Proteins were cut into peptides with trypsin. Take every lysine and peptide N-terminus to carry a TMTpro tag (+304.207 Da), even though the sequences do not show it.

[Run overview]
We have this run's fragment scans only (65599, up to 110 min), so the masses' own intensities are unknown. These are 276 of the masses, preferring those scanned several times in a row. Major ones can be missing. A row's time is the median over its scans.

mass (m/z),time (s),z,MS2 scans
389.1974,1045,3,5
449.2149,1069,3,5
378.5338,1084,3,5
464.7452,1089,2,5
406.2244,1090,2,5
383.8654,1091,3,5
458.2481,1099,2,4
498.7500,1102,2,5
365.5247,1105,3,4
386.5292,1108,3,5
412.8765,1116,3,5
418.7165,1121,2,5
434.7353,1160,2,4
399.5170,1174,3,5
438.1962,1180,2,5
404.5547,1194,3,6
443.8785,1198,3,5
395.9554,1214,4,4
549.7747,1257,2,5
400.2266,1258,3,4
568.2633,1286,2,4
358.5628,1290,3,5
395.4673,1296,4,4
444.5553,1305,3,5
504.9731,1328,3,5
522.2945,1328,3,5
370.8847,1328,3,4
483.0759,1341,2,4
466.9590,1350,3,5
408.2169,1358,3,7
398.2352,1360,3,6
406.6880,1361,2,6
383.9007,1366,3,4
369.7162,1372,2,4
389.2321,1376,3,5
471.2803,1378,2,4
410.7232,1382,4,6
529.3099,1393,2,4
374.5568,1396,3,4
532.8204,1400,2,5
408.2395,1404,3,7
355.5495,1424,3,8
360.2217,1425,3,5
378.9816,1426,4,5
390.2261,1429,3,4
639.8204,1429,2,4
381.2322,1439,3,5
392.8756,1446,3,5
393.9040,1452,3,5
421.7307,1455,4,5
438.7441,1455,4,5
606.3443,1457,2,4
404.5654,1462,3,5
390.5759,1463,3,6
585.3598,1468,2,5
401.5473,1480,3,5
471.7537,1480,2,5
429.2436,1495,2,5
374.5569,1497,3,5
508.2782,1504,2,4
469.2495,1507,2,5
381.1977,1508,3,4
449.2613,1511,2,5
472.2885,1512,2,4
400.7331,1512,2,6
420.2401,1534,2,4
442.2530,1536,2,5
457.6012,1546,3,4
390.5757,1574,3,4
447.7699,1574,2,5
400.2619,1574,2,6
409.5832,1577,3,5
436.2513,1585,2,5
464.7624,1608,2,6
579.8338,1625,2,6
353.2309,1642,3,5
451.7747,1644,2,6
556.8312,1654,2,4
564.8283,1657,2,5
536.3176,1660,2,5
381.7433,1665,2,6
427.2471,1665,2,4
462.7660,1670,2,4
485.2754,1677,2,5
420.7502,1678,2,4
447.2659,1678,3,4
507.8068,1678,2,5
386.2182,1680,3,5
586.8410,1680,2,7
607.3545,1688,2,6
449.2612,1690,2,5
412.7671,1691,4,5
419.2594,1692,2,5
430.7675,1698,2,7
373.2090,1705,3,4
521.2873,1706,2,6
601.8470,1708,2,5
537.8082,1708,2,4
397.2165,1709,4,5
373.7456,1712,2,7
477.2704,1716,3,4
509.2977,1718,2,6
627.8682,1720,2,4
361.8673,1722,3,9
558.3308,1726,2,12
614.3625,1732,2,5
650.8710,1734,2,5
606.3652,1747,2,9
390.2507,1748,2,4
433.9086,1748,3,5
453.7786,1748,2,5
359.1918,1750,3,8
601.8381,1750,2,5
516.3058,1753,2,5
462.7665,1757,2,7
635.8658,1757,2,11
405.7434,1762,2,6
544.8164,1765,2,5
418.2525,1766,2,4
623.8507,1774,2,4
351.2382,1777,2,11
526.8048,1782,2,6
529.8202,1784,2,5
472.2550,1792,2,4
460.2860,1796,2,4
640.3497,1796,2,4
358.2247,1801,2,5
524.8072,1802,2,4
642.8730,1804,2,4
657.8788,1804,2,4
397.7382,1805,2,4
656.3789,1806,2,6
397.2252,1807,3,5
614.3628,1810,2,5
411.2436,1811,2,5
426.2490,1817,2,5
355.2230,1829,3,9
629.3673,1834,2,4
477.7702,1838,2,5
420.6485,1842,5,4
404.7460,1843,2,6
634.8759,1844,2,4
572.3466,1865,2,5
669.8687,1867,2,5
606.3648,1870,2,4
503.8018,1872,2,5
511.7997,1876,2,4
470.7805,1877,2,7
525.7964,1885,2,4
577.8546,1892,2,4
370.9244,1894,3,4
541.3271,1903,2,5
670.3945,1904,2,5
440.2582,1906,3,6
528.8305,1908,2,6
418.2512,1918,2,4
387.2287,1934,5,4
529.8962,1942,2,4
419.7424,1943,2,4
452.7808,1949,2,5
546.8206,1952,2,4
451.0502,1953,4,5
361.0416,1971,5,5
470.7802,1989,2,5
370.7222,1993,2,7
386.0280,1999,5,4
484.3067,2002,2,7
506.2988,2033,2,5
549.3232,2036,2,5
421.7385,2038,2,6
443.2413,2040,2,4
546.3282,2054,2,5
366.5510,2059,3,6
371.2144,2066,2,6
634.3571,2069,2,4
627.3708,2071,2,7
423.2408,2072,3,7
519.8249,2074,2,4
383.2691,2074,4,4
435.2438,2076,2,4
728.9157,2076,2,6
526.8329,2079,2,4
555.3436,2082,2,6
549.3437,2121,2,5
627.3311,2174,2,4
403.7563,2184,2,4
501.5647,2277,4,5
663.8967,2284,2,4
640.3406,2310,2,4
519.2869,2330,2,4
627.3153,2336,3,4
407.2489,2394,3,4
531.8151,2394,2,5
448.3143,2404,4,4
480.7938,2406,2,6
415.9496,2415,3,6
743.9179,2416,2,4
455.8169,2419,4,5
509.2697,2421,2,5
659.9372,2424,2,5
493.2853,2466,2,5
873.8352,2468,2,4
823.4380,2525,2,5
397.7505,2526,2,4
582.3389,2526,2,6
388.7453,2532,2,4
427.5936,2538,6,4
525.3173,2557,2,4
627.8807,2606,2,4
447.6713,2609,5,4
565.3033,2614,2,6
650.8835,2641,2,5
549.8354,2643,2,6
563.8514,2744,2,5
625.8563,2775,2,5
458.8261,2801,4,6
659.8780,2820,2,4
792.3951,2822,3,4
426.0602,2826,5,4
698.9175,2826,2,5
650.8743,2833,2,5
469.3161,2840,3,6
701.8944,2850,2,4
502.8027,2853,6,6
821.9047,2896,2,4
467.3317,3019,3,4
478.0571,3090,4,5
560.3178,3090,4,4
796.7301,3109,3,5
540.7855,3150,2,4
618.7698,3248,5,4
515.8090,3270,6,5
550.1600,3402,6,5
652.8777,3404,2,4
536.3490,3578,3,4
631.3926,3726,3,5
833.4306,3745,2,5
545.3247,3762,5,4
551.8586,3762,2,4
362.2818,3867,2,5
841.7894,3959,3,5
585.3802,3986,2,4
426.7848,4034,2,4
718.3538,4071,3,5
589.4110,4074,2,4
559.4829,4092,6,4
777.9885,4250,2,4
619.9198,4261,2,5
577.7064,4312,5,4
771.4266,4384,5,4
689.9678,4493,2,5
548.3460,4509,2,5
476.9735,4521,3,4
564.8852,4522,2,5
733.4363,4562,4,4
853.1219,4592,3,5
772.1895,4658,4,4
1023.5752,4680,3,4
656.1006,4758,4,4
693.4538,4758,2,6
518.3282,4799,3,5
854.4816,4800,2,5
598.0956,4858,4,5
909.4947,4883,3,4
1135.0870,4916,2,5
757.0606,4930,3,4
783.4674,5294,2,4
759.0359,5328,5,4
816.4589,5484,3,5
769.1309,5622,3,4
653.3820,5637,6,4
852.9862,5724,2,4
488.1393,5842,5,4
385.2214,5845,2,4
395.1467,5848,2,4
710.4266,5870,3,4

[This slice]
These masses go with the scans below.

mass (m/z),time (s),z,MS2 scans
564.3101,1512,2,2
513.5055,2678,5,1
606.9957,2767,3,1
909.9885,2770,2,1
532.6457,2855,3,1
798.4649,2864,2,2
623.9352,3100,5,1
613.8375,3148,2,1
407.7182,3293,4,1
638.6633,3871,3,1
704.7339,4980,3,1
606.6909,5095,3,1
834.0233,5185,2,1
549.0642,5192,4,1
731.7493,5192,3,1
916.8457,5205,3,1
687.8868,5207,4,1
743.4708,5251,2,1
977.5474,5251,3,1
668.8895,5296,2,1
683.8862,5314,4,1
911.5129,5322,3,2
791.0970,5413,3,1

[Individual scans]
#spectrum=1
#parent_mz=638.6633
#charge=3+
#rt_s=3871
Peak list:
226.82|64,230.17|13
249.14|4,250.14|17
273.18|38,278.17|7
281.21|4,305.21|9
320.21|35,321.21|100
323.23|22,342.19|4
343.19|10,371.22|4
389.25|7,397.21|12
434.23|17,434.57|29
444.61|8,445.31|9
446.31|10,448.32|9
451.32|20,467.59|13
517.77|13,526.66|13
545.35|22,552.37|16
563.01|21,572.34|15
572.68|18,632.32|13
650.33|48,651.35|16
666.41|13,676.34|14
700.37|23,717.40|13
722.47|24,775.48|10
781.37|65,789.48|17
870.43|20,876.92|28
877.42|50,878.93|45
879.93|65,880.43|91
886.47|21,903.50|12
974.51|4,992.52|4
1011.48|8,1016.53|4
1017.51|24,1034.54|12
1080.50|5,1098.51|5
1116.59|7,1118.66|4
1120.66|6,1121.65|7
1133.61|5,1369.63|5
Possible sequences:
1. EESMVMSVGDTLRR 99%
Annotated peaks:
* 545.35 = y4
* 273.18 = y4++
* 717.40 = y6
* 903.50 = y8
* 1034.54 = y9
* 517.77 = y9++
* 1133.61 = y10
* 676.34 = y12++
* 650.33 = b3
* 781.37 = b4
* 880.43 = b5
* 1011.48 = b6
* 1098.51 = b7
* 1369.63 = b10
* 870.43 = b13++
* 700.37 = y6-NH3
* 886.47 = y8-NH3
* 1016.53 = y9-H2O
* 1017.51 = y9-NH3
* 1116.59 = y10-NH3
* 632.32 = b3-H2O
* 1080.50 = b7-H2O
* 305.21 = intact tag

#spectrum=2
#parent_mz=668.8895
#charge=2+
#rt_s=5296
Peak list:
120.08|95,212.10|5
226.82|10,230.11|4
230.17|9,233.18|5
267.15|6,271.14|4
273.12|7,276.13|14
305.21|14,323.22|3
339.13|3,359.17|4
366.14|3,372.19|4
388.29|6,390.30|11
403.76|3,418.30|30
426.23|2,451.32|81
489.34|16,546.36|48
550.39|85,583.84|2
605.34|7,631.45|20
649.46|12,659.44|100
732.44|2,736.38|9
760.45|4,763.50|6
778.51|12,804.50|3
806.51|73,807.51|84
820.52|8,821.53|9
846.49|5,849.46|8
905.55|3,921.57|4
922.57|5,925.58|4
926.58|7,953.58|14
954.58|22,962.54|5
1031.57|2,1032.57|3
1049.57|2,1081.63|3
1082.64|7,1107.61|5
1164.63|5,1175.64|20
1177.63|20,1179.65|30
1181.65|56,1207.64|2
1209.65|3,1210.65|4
Possible sequences:
1. WNMLLSLR 85%
Annotated peaks:
* 732.44 = y6
* 846.49 = y7
* 605.34 = b2
* 736.38 = b3
* 849.46 = b4
* 962.54 = b5
* 1049.57 = b6
* 1031.57 = b6-H2O
* 305.21 = intact tag
Another precursor seems to contribute: IAGLFFQTGNVVK [z=3] - y1 451.32, b2 489.34, b3 546.36, y2 550.39, y3 649.46, b4 659.44, y4 763.50, b5 806.51, y5 820.52, y6 921.57, b6 953.58, b7 1081.63

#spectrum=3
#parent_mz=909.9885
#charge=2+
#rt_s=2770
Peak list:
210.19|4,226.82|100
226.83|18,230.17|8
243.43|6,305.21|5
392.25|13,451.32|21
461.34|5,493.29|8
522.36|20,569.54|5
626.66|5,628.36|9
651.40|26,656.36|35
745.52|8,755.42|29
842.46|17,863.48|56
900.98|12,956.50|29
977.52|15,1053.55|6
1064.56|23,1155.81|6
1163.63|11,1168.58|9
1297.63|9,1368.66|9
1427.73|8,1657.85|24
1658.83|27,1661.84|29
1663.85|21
Possible sequences:
1. STYVSNPDEAK 99%
Annotated peaks:
* 451.32 = y1
* 522.36 = y2
* 651.40 = y3
* 863.48 = y5
* 977.52 = y6
* 1064.56 = y7
* 1163.63 = y8
* 1427.73 = y10
* 392.25 = b1
* 493.29 = b2
* 656.36 = b3
* 755.42 = b4
* 842.46 = b5
* 956.50 = b6
* 1053.55 = b7
* 1168.58 = b8
* 1297.63 = b9
* 1368.66 = b10
* 628.36 = a3
* 900.98 = parent-H2O++
* 305.21 = intact tag

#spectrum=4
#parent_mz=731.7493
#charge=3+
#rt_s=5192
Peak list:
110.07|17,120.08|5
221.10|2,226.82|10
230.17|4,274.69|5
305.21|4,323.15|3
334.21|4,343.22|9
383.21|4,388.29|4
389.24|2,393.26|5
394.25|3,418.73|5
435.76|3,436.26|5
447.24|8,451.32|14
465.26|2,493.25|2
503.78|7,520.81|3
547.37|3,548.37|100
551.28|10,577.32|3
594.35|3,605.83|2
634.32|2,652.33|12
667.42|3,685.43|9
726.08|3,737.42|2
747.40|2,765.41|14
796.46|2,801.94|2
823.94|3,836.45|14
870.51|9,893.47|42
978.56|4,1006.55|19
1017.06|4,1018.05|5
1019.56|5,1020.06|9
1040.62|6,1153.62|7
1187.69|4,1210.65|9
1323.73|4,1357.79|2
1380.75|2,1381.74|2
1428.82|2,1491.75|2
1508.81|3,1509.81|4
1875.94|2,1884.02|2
Possible sequences:
1. MDTLAGIFGIGQHPK 99%
Annotated peaks:
* 451.32 = y1
* 548.37 = y2
* 274.69 = y2++
* 685.43 = y3
* 343.22 = y3++
* 870.51 = y5
* 435.76 = y5++
* 1040.62 = y7
* 520.81 = y7++
* 1187.69 = y8
* 594.35 = y8++
* 1357.79 = y10
* 1428.82 = y11
* 436.26 = b1
* 551.28 = b2
* 652.33 = b3
* 765.41 = b4
* 836.45 = b5
* 893.47 = b6
* 1006.55 = b7
* 1153.62 = b8
* 1210.65 = b9
* 1323.73 = b10
* 1380.75 = b11
* 1508.81 = b12
* 667.42 = y3-H2O
* 796.46 = y4-NH3
* 634.32 = b3-H2O
* 747.40 = b4-H2O
* 737.42 = a4
* 978.56 = a7
* 726.08 = parent-NH3+++
* 323.15 = internal GQH
* 110.07 = imm(H)
* 120.08 = imm(F)
* 305.21 = intact tag
* 1509.81 = b12 M+1

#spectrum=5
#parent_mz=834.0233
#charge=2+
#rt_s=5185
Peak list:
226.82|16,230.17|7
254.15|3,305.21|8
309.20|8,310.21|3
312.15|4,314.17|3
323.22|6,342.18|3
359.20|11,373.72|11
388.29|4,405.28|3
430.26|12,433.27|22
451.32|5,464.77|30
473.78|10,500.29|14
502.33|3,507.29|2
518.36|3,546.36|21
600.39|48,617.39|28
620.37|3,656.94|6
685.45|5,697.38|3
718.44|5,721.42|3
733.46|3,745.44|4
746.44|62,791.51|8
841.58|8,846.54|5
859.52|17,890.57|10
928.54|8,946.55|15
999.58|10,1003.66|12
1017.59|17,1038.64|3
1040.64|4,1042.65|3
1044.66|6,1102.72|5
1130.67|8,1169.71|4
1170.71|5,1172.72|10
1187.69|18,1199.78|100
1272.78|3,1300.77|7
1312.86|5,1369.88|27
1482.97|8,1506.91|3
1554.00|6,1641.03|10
Possible sequences:
1. MALILIEQK 85%
Annotated peaks:
* 451.32 = y1
* 507.29 = b2
* 620.37 = b3
* 733.46 = b4
* 846.54 = b5
* 305.21 = intact tag
Another precursor seems to contribute: QLAEISALGLPVIVKPSR [z=3] - y3 359.20, b2 546.36, b3 617.39, b4 746.44, y4 791.51, b5 859.52, y5 890.57, b6 946.55, y6 1003.66, b7 1017.59, y7 1102.72, b8 1130.67, b9 1187.69, y8 1199.78, b10 1300.77, y9 1312.86, y10 1369.88, y11 1482.97, y12 1554.00, y13 1641.03

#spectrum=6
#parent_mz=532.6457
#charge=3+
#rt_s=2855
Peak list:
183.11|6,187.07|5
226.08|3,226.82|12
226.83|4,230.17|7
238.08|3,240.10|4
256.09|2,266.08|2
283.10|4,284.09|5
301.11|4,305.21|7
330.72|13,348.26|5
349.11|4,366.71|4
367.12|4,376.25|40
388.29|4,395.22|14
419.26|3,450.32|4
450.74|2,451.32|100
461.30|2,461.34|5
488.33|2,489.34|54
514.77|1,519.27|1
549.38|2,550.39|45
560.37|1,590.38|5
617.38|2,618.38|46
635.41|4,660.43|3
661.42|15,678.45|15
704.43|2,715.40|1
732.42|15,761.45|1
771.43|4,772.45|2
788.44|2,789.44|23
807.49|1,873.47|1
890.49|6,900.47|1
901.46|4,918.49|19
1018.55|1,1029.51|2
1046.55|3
Possible sequences:
1. ALENGEQVK 99%
Annotated peaks:
* 451.32 = y1
* 550.39 = y2
* 678.45 = y3
* 807.49 = y4
* 376.25 = b1
* 489.34 = b2
* 618.38 = b3
* 732.42 = b4
* 789.44 = b5
* 918.49 = b6
* 1046.55 = b7
* 660.43 = y3-H2O
* 661.42 = y3-NH3
* 715.40 = b4-NH3
* 771.43 = b5-H2O
* 900.47 = b6-H2O
* 901.46 = b6-NH3
* 1029.51 = b7-NH3
* 348.26 = a1
* 461.34 = a2
* 590.38 = a3
* 704.43 = a4
* 761.45 = a5
* 890.49 = a6
* 1018.55 = a7
* 187.07 = internal GE
* 283.10 = internal ENG-H2O
* 301.11 = internal ENG
* 305.21 = intact tag

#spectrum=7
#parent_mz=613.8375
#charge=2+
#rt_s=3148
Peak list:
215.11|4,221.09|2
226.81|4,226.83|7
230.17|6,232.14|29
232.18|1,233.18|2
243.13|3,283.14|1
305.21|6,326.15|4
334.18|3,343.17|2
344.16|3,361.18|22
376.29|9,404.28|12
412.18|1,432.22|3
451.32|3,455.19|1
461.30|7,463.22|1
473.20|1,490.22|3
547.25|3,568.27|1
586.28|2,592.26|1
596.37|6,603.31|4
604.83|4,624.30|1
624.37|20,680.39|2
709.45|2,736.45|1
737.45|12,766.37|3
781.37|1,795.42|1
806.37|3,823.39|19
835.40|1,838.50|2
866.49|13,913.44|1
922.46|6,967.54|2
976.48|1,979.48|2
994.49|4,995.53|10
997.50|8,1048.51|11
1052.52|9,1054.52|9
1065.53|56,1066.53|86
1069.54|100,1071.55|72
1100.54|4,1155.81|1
Possible sequences:
1. VGYLEEGR 99%
Annotated peaks:
* 232.14 = y2
* 361.18 = y3
* 490.22 = y4
* 603.31 = y5
* 766.37 = y6
* 823.39 = y7
* 404.28 = b1
* 461.30 = b2
* 624.37 = b3
* 737.45 = b4
* 866.49 = b5
* 995.53 = b6
* 215.11 = y2-NH3
* 343.17 = y3-H2O
* 344.16 = y3-NH3
* 473.20 = y4-NH3
* 586.28 = y5-NH3
* 806.37 = y7-NH3
* 376.29 = a1
* 596.37 = a3
* 709.45 = a4
* 838.50 = a5
* 967.54 = a6
* 604.83 = parent-H2O++
* 334.18 = internal GYL
* 463.22 = internal GYLE
* 305.21 = intact tag
Another precursor seems to contribute: FLDDQER [z=2] - y3 432.22, y4 547.25, b3 680.39, b4 795.42, b6 1052.52

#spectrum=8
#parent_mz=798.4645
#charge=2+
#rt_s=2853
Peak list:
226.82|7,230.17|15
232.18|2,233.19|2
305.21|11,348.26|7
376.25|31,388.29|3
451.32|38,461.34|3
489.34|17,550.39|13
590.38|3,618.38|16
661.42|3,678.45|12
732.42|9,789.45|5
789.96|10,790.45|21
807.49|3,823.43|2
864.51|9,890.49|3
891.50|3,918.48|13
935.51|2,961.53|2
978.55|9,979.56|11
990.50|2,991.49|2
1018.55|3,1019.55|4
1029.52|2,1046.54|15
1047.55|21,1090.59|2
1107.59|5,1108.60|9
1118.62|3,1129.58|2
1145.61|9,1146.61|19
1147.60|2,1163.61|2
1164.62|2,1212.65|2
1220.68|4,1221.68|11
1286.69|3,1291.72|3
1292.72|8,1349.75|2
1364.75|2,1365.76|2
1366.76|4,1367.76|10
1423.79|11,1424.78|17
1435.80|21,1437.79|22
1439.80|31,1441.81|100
The same neutral mass as scan 6, in a different charge state and at about the same time. Recurring here: that scan's b4, b5, b6, b7, y1, y2, y3 and y4.
Possible sequences:
1. ALENGEQVK 99%
Annotated peaks:
* 451.32 = y1
* 550.39 = y2
* 678.45 = y3
* 807.49 = y4
* 864.51 = y5
* 978.55 = y6
* 1107.59 = y7
* 1220.68 = y8
* 376.25 = b1
* 489.34 = b2
* 618.38 = b3
* 732.42 = b4
* 789.45 = b5
* 918.48 = b6
* 1046.54 = b7
* 1145.61 = b8
* 661.42 = y3-NH3
* 961.53 = y6-NH3
* 1029.52 = b7-NH3
* 348.26 = a1
* 461.34 = a2
* 590.38 = a3
* 890.49 = a6
* 1018.55 = a7
* 789.96 = parent-NH3++
* 305.21 = intact tag
* 891.50 = a6 M+1

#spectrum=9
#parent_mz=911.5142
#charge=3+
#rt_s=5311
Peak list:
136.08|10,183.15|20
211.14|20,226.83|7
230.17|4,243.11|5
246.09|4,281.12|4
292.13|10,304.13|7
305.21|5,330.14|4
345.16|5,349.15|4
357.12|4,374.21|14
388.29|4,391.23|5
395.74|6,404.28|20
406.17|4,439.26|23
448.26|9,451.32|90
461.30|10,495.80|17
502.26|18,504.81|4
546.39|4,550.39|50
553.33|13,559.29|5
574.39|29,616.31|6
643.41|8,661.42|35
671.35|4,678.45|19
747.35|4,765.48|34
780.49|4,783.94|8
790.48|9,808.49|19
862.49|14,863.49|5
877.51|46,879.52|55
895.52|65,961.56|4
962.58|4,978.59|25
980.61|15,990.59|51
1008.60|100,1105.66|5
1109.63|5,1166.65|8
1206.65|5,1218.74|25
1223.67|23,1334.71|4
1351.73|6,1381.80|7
Possible sequences:
1. VGLSFSLPIYQGGMVNSQVK 99%
Annotated peaks:
* 451.32 = y1
* 550.39 = y2
* 678.45 = y3
* 765.48 = y4
* 879.52 = y5
* 978.59 = y6
* 1109.63 = y7
* 1166.65 = y8
* 1223.67 = y9
* 1351.73 = y10
* 404.28 = b1
* 461.30 = b2
* 574.39 = b3
* 661.42 = b4
* 808.49 = b5
* 895.52 = b6
* 1008.60 = b7
* 1105.66 = b8
* 1218.74 = b9
* 1381.80 = b10
* 862.49 = y5-NH3
* 961.56 = y6-NH3
* 1206.65 = y9-NH3
* 1334.71 = y10-NH3
* 643.41 = b4-H2O
* 790.48 = b5-H2O
* 877.51 = b6-H2O
* 990.59 = b7-H2O
* 546.39 = a3
* 780.49 = a5
* 980.61 = a7
* 183.15 = internal LP-CO
* 211.14 = internal LP
* 243.11 = internal QGG
* 246.09 = internal GGM
* 292.13 = internal YQ
* 330.14 = internal NSQ
* 345.16 = internal MVN
* 349.15 = internal YQG
* 374.21 = internal PIY
* 406.17 = internal YQGG
* 502.26 = internal PIYQ
* 559.29 = internal PIYQG
* 616.31 = internal PIYQGG
* 136.08 = imm(Y)
* 305.21 = intact tag

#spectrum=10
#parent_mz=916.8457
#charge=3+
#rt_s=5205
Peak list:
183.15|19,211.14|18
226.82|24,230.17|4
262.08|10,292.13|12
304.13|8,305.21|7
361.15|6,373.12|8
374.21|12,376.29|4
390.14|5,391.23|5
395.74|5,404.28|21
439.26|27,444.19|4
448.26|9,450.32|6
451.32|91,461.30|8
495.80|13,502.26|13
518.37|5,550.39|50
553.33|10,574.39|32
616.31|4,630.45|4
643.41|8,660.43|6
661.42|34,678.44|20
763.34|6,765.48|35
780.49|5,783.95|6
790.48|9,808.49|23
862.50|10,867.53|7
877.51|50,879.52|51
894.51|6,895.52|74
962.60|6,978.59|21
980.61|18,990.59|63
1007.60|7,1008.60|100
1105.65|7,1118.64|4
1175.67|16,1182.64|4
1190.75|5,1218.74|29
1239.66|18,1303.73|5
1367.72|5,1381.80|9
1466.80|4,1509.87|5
Against scan 9, this peptide measures about 15.99 Da heavier. Shared peaks include scan 9's b9, b10, y1, y2, y3, y4, y5 and y6. Moved by the same mass: that scan's y8 to 1182.64, y9 to 1239.66, y10 to 1367.72.
Possible sequences:
1. VGLSFSLPIYQGGM[Oxidation]VNSQVK 99%
Annotated peaks:
* 451.32 = y1
* 550.39 = y2
* 678.44 = y3
* 765.48 = y4
* 879.52 = y5
* 978.59 = y6
* 1182.64 = y8
* 1239.66 = y9
* 1367.72 = y10
* 404.28 = b1
* 461.30 = b2
* 574.39 = b3
* 661.42 = b4
* 808.49 = b5
* 895.52 = b6
* 1008.60 = b7
* 1105.65 = b8
* 1218.74 = b9
* 1381.80 = b10
* 1509.87 = b11
* 862.50 = y5-NH3
* 1118.64 = y8-CH4SO
* 1175.67 = y9-CH4SO
* 1303.73 = y10-CH4SO
* 1466.80 = y11-CH4SO
* 643.41 = b4-H2O
* 790.48 = b5-H2O
* 877.51 = b6-H2O
* 990.59 = b7-H2O
* 376.29 = a1
* 780.49 = a5
* 867.53 = a6
* 980.61 = a7
* 1190.75 = a9
* 183.15 = internal LP-CO
* 211.14 = internal LP
* 262.08 = internal GGM[Oxidation]
* 292.13 = internal YQ
* 361.15 = internal M[Oxidation]VN
* 374.21 = internal PIY
* 390.14 = internal QGGM[Oxidation]
* 502.26 = internal PIYQ
* 616.31 = internal PIYQGG
* 305.21 = intact tag

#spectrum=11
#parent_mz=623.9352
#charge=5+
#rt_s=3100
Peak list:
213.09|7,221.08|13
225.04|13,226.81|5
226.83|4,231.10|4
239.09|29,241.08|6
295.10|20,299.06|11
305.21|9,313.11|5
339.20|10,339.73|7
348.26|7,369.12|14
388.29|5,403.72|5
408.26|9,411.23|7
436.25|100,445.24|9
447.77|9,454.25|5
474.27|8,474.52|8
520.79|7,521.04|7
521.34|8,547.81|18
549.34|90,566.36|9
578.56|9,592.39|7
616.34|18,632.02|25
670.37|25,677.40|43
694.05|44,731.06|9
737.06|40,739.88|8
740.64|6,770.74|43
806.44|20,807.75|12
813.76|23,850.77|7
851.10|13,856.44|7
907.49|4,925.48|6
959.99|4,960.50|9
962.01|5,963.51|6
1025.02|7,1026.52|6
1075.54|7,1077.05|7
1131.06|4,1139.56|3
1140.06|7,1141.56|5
Possible sequences:
1. MIQETEADTKEHAESEAKR 99%
Annotated peaks:
* 339.73 = y3++
* 447.77 = y5++
* 547.81 = y7++
* 616.34 = y8++
* 411.23 = y8+++
* 454.25 = y9+++
* 632.02 = y11+++
* 670.37 = y12+++
* 694.05 = y13+++
* 737.06 = y14+++
* 770.74 = y15+++
* 813.76 = y16+++
* 856.44 = y17+++
* 436.25 = b1
* 549.34 = b2
* 677.40 = b3
* 806.44 = b4
* 907.49 = b5
* 408.26 = a1
* 521.34 = a2
* 213.09 = internal ET-H2O
* 231.10 = internal ET
* 305.21 = intact tag

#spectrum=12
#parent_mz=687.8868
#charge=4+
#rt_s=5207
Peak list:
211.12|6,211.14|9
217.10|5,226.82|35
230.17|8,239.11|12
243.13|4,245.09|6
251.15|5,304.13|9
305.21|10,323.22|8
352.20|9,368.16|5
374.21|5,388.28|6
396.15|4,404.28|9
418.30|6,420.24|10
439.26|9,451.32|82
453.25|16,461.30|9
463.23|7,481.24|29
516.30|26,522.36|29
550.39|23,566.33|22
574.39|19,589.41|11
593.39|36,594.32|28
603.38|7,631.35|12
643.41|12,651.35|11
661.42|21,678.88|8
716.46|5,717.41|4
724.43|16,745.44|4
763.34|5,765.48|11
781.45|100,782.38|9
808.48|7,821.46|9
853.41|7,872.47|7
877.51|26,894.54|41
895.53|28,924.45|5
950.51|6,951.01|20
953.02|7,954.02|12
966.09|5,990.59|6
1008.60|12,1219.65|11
Same neutral mass as scan 10, in a different charge state and at about the same time. Shared peaks include that scan's b3, b4, b5, b6, b7, y1, y2 and y4.
Possible sequences:
1. VGLSFSLPIYQGGM[Oxidation]VNSQVK 99%
Annotated peaks:
* 451.32 = y1
* 550.39 = y2
* 765.48 = y4
* 404.28 = b1
* 461.30 = b2
* 574.39 = b3
* 661.42 = b4
* 808.48 = b5
* 895.53 = b6
* 1008.60 = b7
* 643.41 = b4-H2O
* 877.51 = b6-H2O
* 990.59 = b7-H2O
* 374.21 = internal PIY
* 305.21 = intact tag

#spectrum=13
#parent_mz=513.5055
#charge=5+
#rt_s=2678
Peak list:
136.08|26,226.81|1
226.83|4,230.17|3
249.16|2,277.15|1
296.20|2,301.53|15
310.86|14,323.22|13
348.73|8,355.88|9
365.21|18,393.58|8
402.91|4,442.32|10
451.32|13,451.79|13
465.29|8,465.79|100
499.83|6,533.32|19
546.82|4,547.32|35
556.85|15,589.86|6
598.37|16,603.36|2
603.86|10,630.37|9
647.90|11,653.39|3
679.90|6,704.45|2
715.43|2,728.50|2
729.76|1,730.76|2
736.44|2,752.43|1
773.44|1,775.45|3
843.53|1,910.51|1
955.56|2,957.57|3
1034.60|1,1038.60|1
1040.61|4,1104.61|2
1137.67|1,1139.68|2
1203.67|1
Possible sequences: no reliable match

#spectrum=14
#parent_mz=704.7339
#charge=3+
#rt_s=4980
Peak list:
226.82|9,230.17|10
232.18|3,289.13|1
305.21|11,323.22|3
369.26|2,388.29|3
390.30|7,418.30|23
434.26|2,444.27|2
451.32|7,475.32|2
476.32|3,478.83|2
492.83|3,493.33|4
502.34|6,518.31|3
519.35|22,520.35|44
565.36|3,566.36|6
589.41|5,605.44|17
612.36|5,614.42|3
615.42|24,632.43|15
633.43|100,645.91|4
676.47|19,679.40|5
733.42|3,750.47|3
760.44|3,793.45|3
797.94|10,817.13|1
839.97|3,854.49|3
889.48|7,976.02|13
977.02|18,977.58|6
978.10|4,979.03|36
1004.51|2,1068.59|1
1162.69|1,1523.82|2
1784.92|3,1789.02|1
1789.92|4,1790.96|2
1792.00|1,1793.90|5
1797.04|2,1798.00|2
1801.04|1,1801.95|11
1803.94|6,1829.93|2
Possible sequences:
1. EELKDELEIVMR 90%
Annotated peaks:
* 518.31 = y4
* 760.44 = y6
* 889.48 = y7
* 1004.51 = y8
* 839.97 = y11++
* 434.26 = b1
* 612.36 = b5++
* 733.42 = b7++
* 797.94 = b8++
* 854.49 = b9++
* 289.13 = y2-NH3
* 1789.02 = b10-H2O
* 305.21 = intact tag

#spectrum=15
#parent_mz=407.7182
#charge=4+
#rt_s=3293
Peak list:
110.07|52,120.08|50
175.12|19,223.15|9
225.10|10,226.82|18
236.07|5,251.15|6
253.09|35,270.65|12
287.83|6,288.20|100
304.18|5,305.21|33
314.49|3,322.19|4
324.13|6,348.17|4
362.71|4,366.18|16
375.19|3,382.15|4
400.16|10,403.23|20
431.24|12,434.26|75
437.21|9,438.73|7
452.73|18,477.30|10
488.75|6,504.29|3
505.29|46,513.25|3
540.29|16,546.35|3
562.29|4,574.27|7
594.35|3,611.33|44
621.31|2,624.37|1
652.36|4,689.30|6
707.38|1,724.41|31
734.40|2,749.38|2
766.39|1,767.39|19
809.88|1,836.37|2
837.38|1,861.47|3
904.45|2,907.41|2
Possible sequences:
1. EAFDHLAHDIR 99%
Annotated peaks:
* 175.12 = y1
* 288.20 = y2
* 403.23 = y3
* 540.29 = y4
* 270.65 = y4++
* 611.33 = y5
* 724.41 = y6
* 362.71 = y6++
* 861.47 = y7
* 431.24 = y7++
* 287.83 = y7+++
* 488.75 = y8++
* 562.29 = y9++
* 375.19 = y9+++
* 434.26 = b1
* 505.29 = b2
* 652.36 = b3
* 767.39 = b4
* 904.45 = b5
* 452.73 = b5++
* 707.38 = y6-NH3
* 749.38 = b4-H2O
* 477.30 = a2
* 624.37 = a3
* 223.15 = internal HL-CO
* 225.10 = internal DH-CO
* 251.15 = internal HL
* 253.09 = internal DH
* 322.19 = internal HLA
* 324.13 = internal AHD
* 366.18 = internal DHL
* 400.16 = internal FDH
* 437.21 = internal DHLA
* 513.25 = internal FDHL
* 110.07 = imm(H)
* 120.08 = imm(F)
* 305.21 = intact tag

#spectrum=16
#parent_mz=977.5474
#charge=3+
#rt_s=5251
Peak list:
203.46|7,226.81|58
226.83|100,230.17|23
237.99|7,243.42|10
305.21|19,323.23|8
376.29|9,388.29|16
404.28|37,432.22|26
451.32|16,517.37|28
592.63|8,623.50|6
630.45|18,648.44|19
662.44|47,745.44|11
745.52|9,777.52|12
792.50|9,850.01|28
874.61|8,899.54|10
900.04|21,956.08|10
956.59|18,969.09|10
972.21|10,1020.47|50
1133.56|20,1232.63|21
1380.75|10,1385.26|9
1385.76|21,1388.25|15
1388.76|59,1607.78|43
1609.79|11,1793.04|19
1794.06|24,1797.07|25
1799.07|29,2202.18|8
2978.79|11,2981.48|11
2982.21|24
Possible sequences:
1. VILFNKPYDVLPQFTDEAGR 99%
Annotated peaks:
* 432.22 = y4
* 1020.47 = y9
* 1133.56 = y10
* 1232.63 = y11
* 1607.78 = y14
* 404.28 = b1
* 517.37 = b2
* 630.45 = b3
* 777.52 = b4
* 662.44 = b6++
* 792.50 = b8++
* 850.01 = b9++
* 899.54 = b10++
* 956.08 = b11++
* 376.29 = a1
* 305.21 = intact tag
* 956.59 = b11++ M+1

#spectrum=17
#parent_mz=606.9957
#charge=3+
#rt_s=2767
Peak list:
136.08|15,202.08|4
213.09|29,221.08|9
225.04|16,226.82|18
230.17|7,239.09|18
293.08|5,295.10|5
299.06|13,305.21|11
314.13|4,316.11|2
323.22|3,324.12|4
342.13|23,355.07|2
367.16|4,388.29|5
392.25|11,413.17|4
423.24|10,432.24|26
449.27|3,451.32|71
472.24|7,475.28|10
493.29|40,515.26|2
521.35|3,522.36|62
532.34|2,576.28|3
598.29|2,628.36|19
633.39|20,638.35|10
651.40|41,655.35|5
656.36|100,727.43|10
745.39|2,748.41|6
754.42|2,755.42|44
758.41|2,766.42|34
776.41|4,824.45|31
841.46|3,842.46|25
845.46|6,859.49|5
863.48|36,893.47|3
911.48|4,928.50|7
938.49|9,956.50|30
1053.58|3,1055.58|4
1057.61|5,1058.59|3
The same neutral mass as scan 3, at another charge and at about the same time. Shared peaks include scan 3's b3, b4, b5, b6, y1, y2, y3 and y5.
Possible sequences:
1. STYVSNPDEAK 99%
Annotated peaks:
* 451.32 = y1
* 522.36 = y2
* 651.40 = y3
* 766.42 = y4
* 863.48 = y5
* 432.24 = y5++
* 392.25 = b1
* 493.29 = b2
* 656.36 = b3
* 755.42 = b4
* 842.46 = b5
* 956.50 = b6
* 633.39 = y3-H2O
* 748.41 = y4-H2O
* 845.46 = y5-H2O
* 423.24 = y5-H2O++
* 475.28 = b2-H2O
* 638.35 = b3-H2O
* 824.45 = b5-H2O
* 938.49 = b6-H2O
* 628.36 = a3
* 727.43 = a4
* 928.50 = a6
* 202.08 = internal SN
* 213.09 = internal PD
* 316.11 = internal DEA
* 324.12 = internal PDE-H2O
* 342.13 = internal PDE
* 413.17 = internal PDEA
* 136.08 = imm(Y)
* 305.21 = intact tag

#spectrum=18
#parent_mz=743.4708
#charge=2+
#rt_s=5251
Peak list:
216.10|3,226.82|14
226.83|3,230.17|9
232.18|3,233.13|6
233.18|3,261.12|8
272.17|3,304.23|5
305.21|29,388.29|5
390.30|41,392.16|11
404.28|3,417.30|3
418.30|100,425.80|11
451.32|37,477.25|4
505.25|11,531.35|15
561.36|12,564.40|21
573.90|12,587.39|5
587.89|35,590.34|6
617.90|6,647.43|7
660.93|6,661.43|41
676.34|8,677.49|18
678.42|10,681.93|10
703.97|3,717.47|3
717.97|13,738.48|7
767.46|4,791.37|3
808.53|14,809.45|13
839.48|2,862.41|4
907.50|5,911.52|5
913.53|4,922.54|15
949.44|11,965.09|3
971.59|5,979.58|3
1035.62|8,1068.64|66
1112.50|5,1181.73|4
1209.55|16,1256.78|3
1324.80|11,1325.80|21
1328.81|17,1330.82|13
Possible sequences:
1. LPYMLLK 99%
Annotated peaks:
* 451.32 = y1
* 564.40 = y2
* 677.49 = y3
* 808.53 = y4
* 971.59 = y5
* 1068.64 = y6
* 418.30 = b1
* 678.42 = b3
* 809.45 = b4
* 922.54 = b5
* 1035.62 = b6
* 390.30 = a1
* 233.13 = internal PY-CO
* 261.12 = internal PY
* 392.16 = internal PYM
* 505.25 = internal PYML
* 305.21 = intact tag
Another precursor seems to contribute: LKPGGIFLLNTPYSADEVWSR [z=4] - y5 676.34, y6 791.37, y7 862.41, y8 949.44, y9 1112.50, y10 1209.55

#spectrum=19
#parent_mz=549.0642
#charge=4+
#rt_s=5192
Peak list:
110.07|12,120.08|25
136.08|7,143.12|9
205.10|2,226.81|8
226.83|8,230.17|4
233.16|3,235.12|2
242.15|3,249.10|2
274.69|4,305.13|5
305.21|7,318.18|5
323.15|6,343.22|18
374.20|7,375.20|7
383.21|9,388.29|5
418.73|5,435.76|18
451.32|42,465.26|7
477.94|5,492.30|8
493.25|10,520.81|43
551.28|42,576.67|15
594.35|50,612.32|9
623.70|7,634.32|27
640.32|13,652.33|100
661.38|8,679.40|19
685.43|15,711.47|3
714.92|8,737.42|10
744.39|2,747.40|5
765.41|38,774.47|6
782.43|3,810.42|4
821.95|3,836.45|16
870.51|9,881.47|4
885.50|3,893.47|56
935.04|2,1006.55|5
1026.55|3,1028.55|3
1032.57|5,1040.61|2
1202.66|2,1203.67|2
Same neutral mass as scan 4, in a different charge state and at about the same time. Shared peaks include scan 4's y2++, y3, y3++, y5, y5++, y7, y7++ and y8++.
Possible sequences:
1. MDTLAGIFGIGQHPK 99%
Annotated peaks:
* 451.32 = y1
* 274.69 = y2++
* 685.43 = y3
* 343.22 = y3++
* 870.51 = y5
* 435.76 = y5++
* 492.30 = y6++
* 1040.61 = y7
* 520.81 = y7++
* 594.35 = y8++
* 679.40 = y10++
* 714.92 = y11++
* 551.28 = b2
* 652.33 = b3
* 765.41 = b4
* 836.45 = b5
* 893.47 = b6
* 1006.55 = b7
* 634.32 = b3-H2O
* 747.40 = b4-H2O
* 737.42 = a4
* 205.10 = internal FG
* 235.12 = internal HP
* 242.15 = internal LAG
* 318.18 = internal GIF
* 323.15 = internal GQH
* 375.20 = internal GIFG
* 110.07 = imm(H)
* 120.08 = imm(F)
* 305.21 = intact tag

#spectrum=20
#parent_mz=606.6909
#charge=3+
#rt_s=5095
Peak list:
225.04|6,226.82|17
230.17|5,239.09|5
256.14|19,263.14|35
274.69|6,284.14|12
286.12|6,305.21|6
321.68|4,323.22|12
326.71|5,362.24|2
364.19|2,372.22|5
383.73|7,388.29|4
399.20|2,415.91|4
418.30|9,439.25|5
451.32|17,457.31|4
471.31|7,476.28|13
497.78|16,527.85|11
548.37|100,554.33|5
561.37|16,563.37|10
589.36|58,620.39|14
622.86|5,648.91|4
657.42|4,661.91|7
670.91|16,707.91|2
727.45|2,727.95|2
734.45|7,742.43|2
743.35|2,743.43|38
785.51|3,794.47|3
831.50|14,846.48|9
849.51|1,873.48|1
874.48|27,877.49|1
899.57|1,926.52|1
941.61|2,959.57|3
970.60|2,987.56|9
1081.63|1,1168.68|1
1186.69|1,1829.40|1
Possible sequences:
1. GGGIPGMLPWPK 99%
Annotated peaks:
* 451.32 = y1
* 548.37 = y2
* 274.69 = y2++
* 734.45 = y3
* 831.50 = y4
* 362.24 = b1
* 476.28 = b3
* 589.36 = b4
* 743.43 = b6
* 874.48 = b7
* 987.56 = b8
* 561.37 = a4
* 846.48 = a7
* 959.57 = a8
* 256.14 = internal PW-CO
* 284.14 = internal PW
* 286.12 = internal PGM
* 399.20 = internal IPGM
* 305.21 = intact tag

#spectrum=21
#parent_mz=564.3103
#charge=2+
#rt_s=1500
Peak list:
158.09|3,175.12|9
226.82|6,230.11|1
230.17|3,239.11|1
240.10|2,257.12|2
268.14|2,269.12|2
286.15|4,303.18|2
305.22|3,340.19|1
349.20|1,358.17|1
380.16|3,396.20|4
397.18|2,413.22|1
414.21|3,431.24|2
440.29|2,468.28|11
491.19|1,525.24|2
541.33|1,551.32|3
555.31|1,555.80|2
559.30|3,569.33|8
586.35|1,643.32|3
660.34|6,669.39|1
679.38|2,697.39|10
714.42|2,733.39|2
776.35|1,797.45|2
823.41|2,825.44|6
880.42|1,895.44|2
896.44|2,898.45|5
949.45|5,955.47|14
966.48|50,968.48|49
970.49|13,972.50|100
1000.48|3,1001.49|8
Possible sequences:
1. YTQQAGR 70%
2. TYQQAGR 5%
Annotated peaks under the best match:
* 175.12 = y1
* 303.18 = y3
* 431.24 = y4
* 559.30 = y5
* 660.34 = y6
* 468.28 = b1
* 569.33 = b2
* 697.39 = b3
* 825.44 = b4
* 158.09 = y1-NH3
* 286.15 = y3-NH3
* 413.22 = y4-H2O
* 414.21 = y4-NH3
* 643.32 = y6-NH3
* 551.32 = b2-H2O
* 679.38 = b3-H2O
* 440.29 = a1
* 541.33 = a2
* 669.39 = a3
* 797.45 = a4
* 555.31 = parent-H2O++
* 555.80 = parent-NH3++
* 257.12 = internal QAG
* 358.17 = internal TQQ
* 305.22 = intact tag

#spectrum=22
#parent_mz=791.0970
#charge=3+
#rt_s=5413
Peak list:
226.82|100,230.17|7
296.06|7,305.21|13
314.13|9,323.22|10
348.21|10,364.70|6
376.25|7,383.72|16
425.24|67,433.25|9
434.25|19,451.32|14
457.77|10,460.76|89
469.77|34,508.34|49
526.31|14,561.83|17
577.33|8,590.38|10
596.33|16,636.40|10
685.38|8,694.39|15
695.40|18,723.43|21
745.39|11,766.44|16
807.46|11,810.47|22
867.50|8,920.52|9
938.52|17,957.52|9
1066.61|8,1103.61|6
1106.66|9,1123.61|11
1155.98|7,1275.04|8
Possible sequences:
1. GAYVATALAEYFSSQGK 99%
Annotated peaks:
* 451.32 = y1
* 508.34 = y2
* 636.40 = y3
* 723.43 = y4
* 810.47 = y5
* 957.52 = y6
* 596.33 = b3
* 695.40 = b4
* 766.44 = b5
* 867.50 = b6
* 938.52 = b7
* 920.52 = b7-H2O
* 305.21 = intact tag

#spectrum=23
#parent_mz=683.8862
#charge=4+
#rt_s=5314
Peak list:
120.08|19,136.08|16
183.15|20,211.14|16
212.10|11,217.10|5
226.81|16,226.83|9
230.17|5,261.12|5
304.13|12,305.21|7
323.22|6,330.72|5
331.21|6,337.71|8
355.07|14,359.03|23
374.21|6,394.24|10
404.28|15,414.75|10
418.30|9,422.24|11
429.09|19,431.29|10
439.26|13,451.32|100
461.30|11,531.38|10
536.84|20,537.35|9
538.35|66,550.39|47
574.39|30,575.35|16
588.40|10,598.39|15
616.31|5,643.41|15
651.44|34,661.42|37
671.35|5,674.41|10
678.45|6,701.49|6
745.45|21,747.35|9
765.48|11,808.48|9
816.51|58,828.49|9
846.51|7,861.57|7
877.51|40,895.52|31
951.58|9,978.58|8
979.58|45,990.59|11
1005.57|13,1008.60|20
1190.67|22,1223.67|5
The same neutral mass as scan 9, at another charge and at about the same time. Shared peaks include that scan's b6, b7, y1, y2, y3, y4, y6 and y9.
Possible sequences:
1. VGLSFSLPIYQGGMVNSQVK 99%
Annotated peaks:
* 451.32 = y1
* 550.39 = y2
* 678.45 = y3
* 765.48 = y4
* 978.58 = y6
* 1223.67 = y9
* 404.28 = b1
* 461.30 = b2
* 574.39 = b3
* 661.42 = b4
* 808.48 = b5
* 895.52 = b6
* 1008.60 = b7
* 331.21 = y3-NH3++
* 643.41 = b4-H2O
* 877.51 = b6-H2O
* 990.59 = b7-H2O
* 374.21 = internal PIY
* 616.31 = internal PIYQGG
* 120.08 = imm(F)
* 136.08 = imm(Y)
* 305.21 = intact tag
Another precursor seems to contribute: LLGLDYPGGPLLSK [z=3] - b2 531.38, y2 538.35, b3 588.40, y3 651.44, b4 701.49, b5 816.51, y5 861.57, b6 979.58, b9 1190.67

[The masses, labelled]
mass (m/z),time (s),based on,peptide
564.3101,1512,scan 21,YTQQAGR (uncertain)
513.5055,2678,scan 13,unassigned
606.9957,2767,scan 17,STYVSNPDEAK
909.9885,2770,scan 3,STYVSNPDEAK
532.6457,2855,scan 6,ALENGEQVK
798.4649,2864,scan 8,ALENGEQVK
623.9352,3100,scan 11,MIQETEADTKEHAESEAKR
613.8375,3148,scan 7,VGYLEEGR
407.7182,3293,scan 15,EAFDHLAHDIR
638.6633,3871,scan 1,EESMVMSVGDTLRR
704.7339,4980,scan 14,EELKDELEIVMR
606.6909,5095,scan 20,GGGIPGMLPWPK
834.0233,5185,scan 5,MALILIEQK
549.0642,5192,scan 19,MDTLAGIFGIGQHPK
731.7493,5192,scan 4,MDTLAGIFGIGQHPK
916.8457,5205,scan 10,VGLSFSLPIYQGGM[Oxidation]VNSQVK
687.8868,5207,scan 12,VGLSFSLPIYQGGM[Oxidation]VNSQVK
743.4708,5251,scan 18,LPYMLLK
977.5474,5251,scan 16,VILFNKPYDVLPQFTDEAGR
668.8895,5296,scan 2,WNMLLSLR
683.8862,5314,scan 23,VGLSFSLPIYQGGMVNSQVK
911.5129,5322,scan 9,VGLSFSLPIYQGGMVNSQVK
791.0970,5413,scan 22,GAYVATALAEYFSSQGK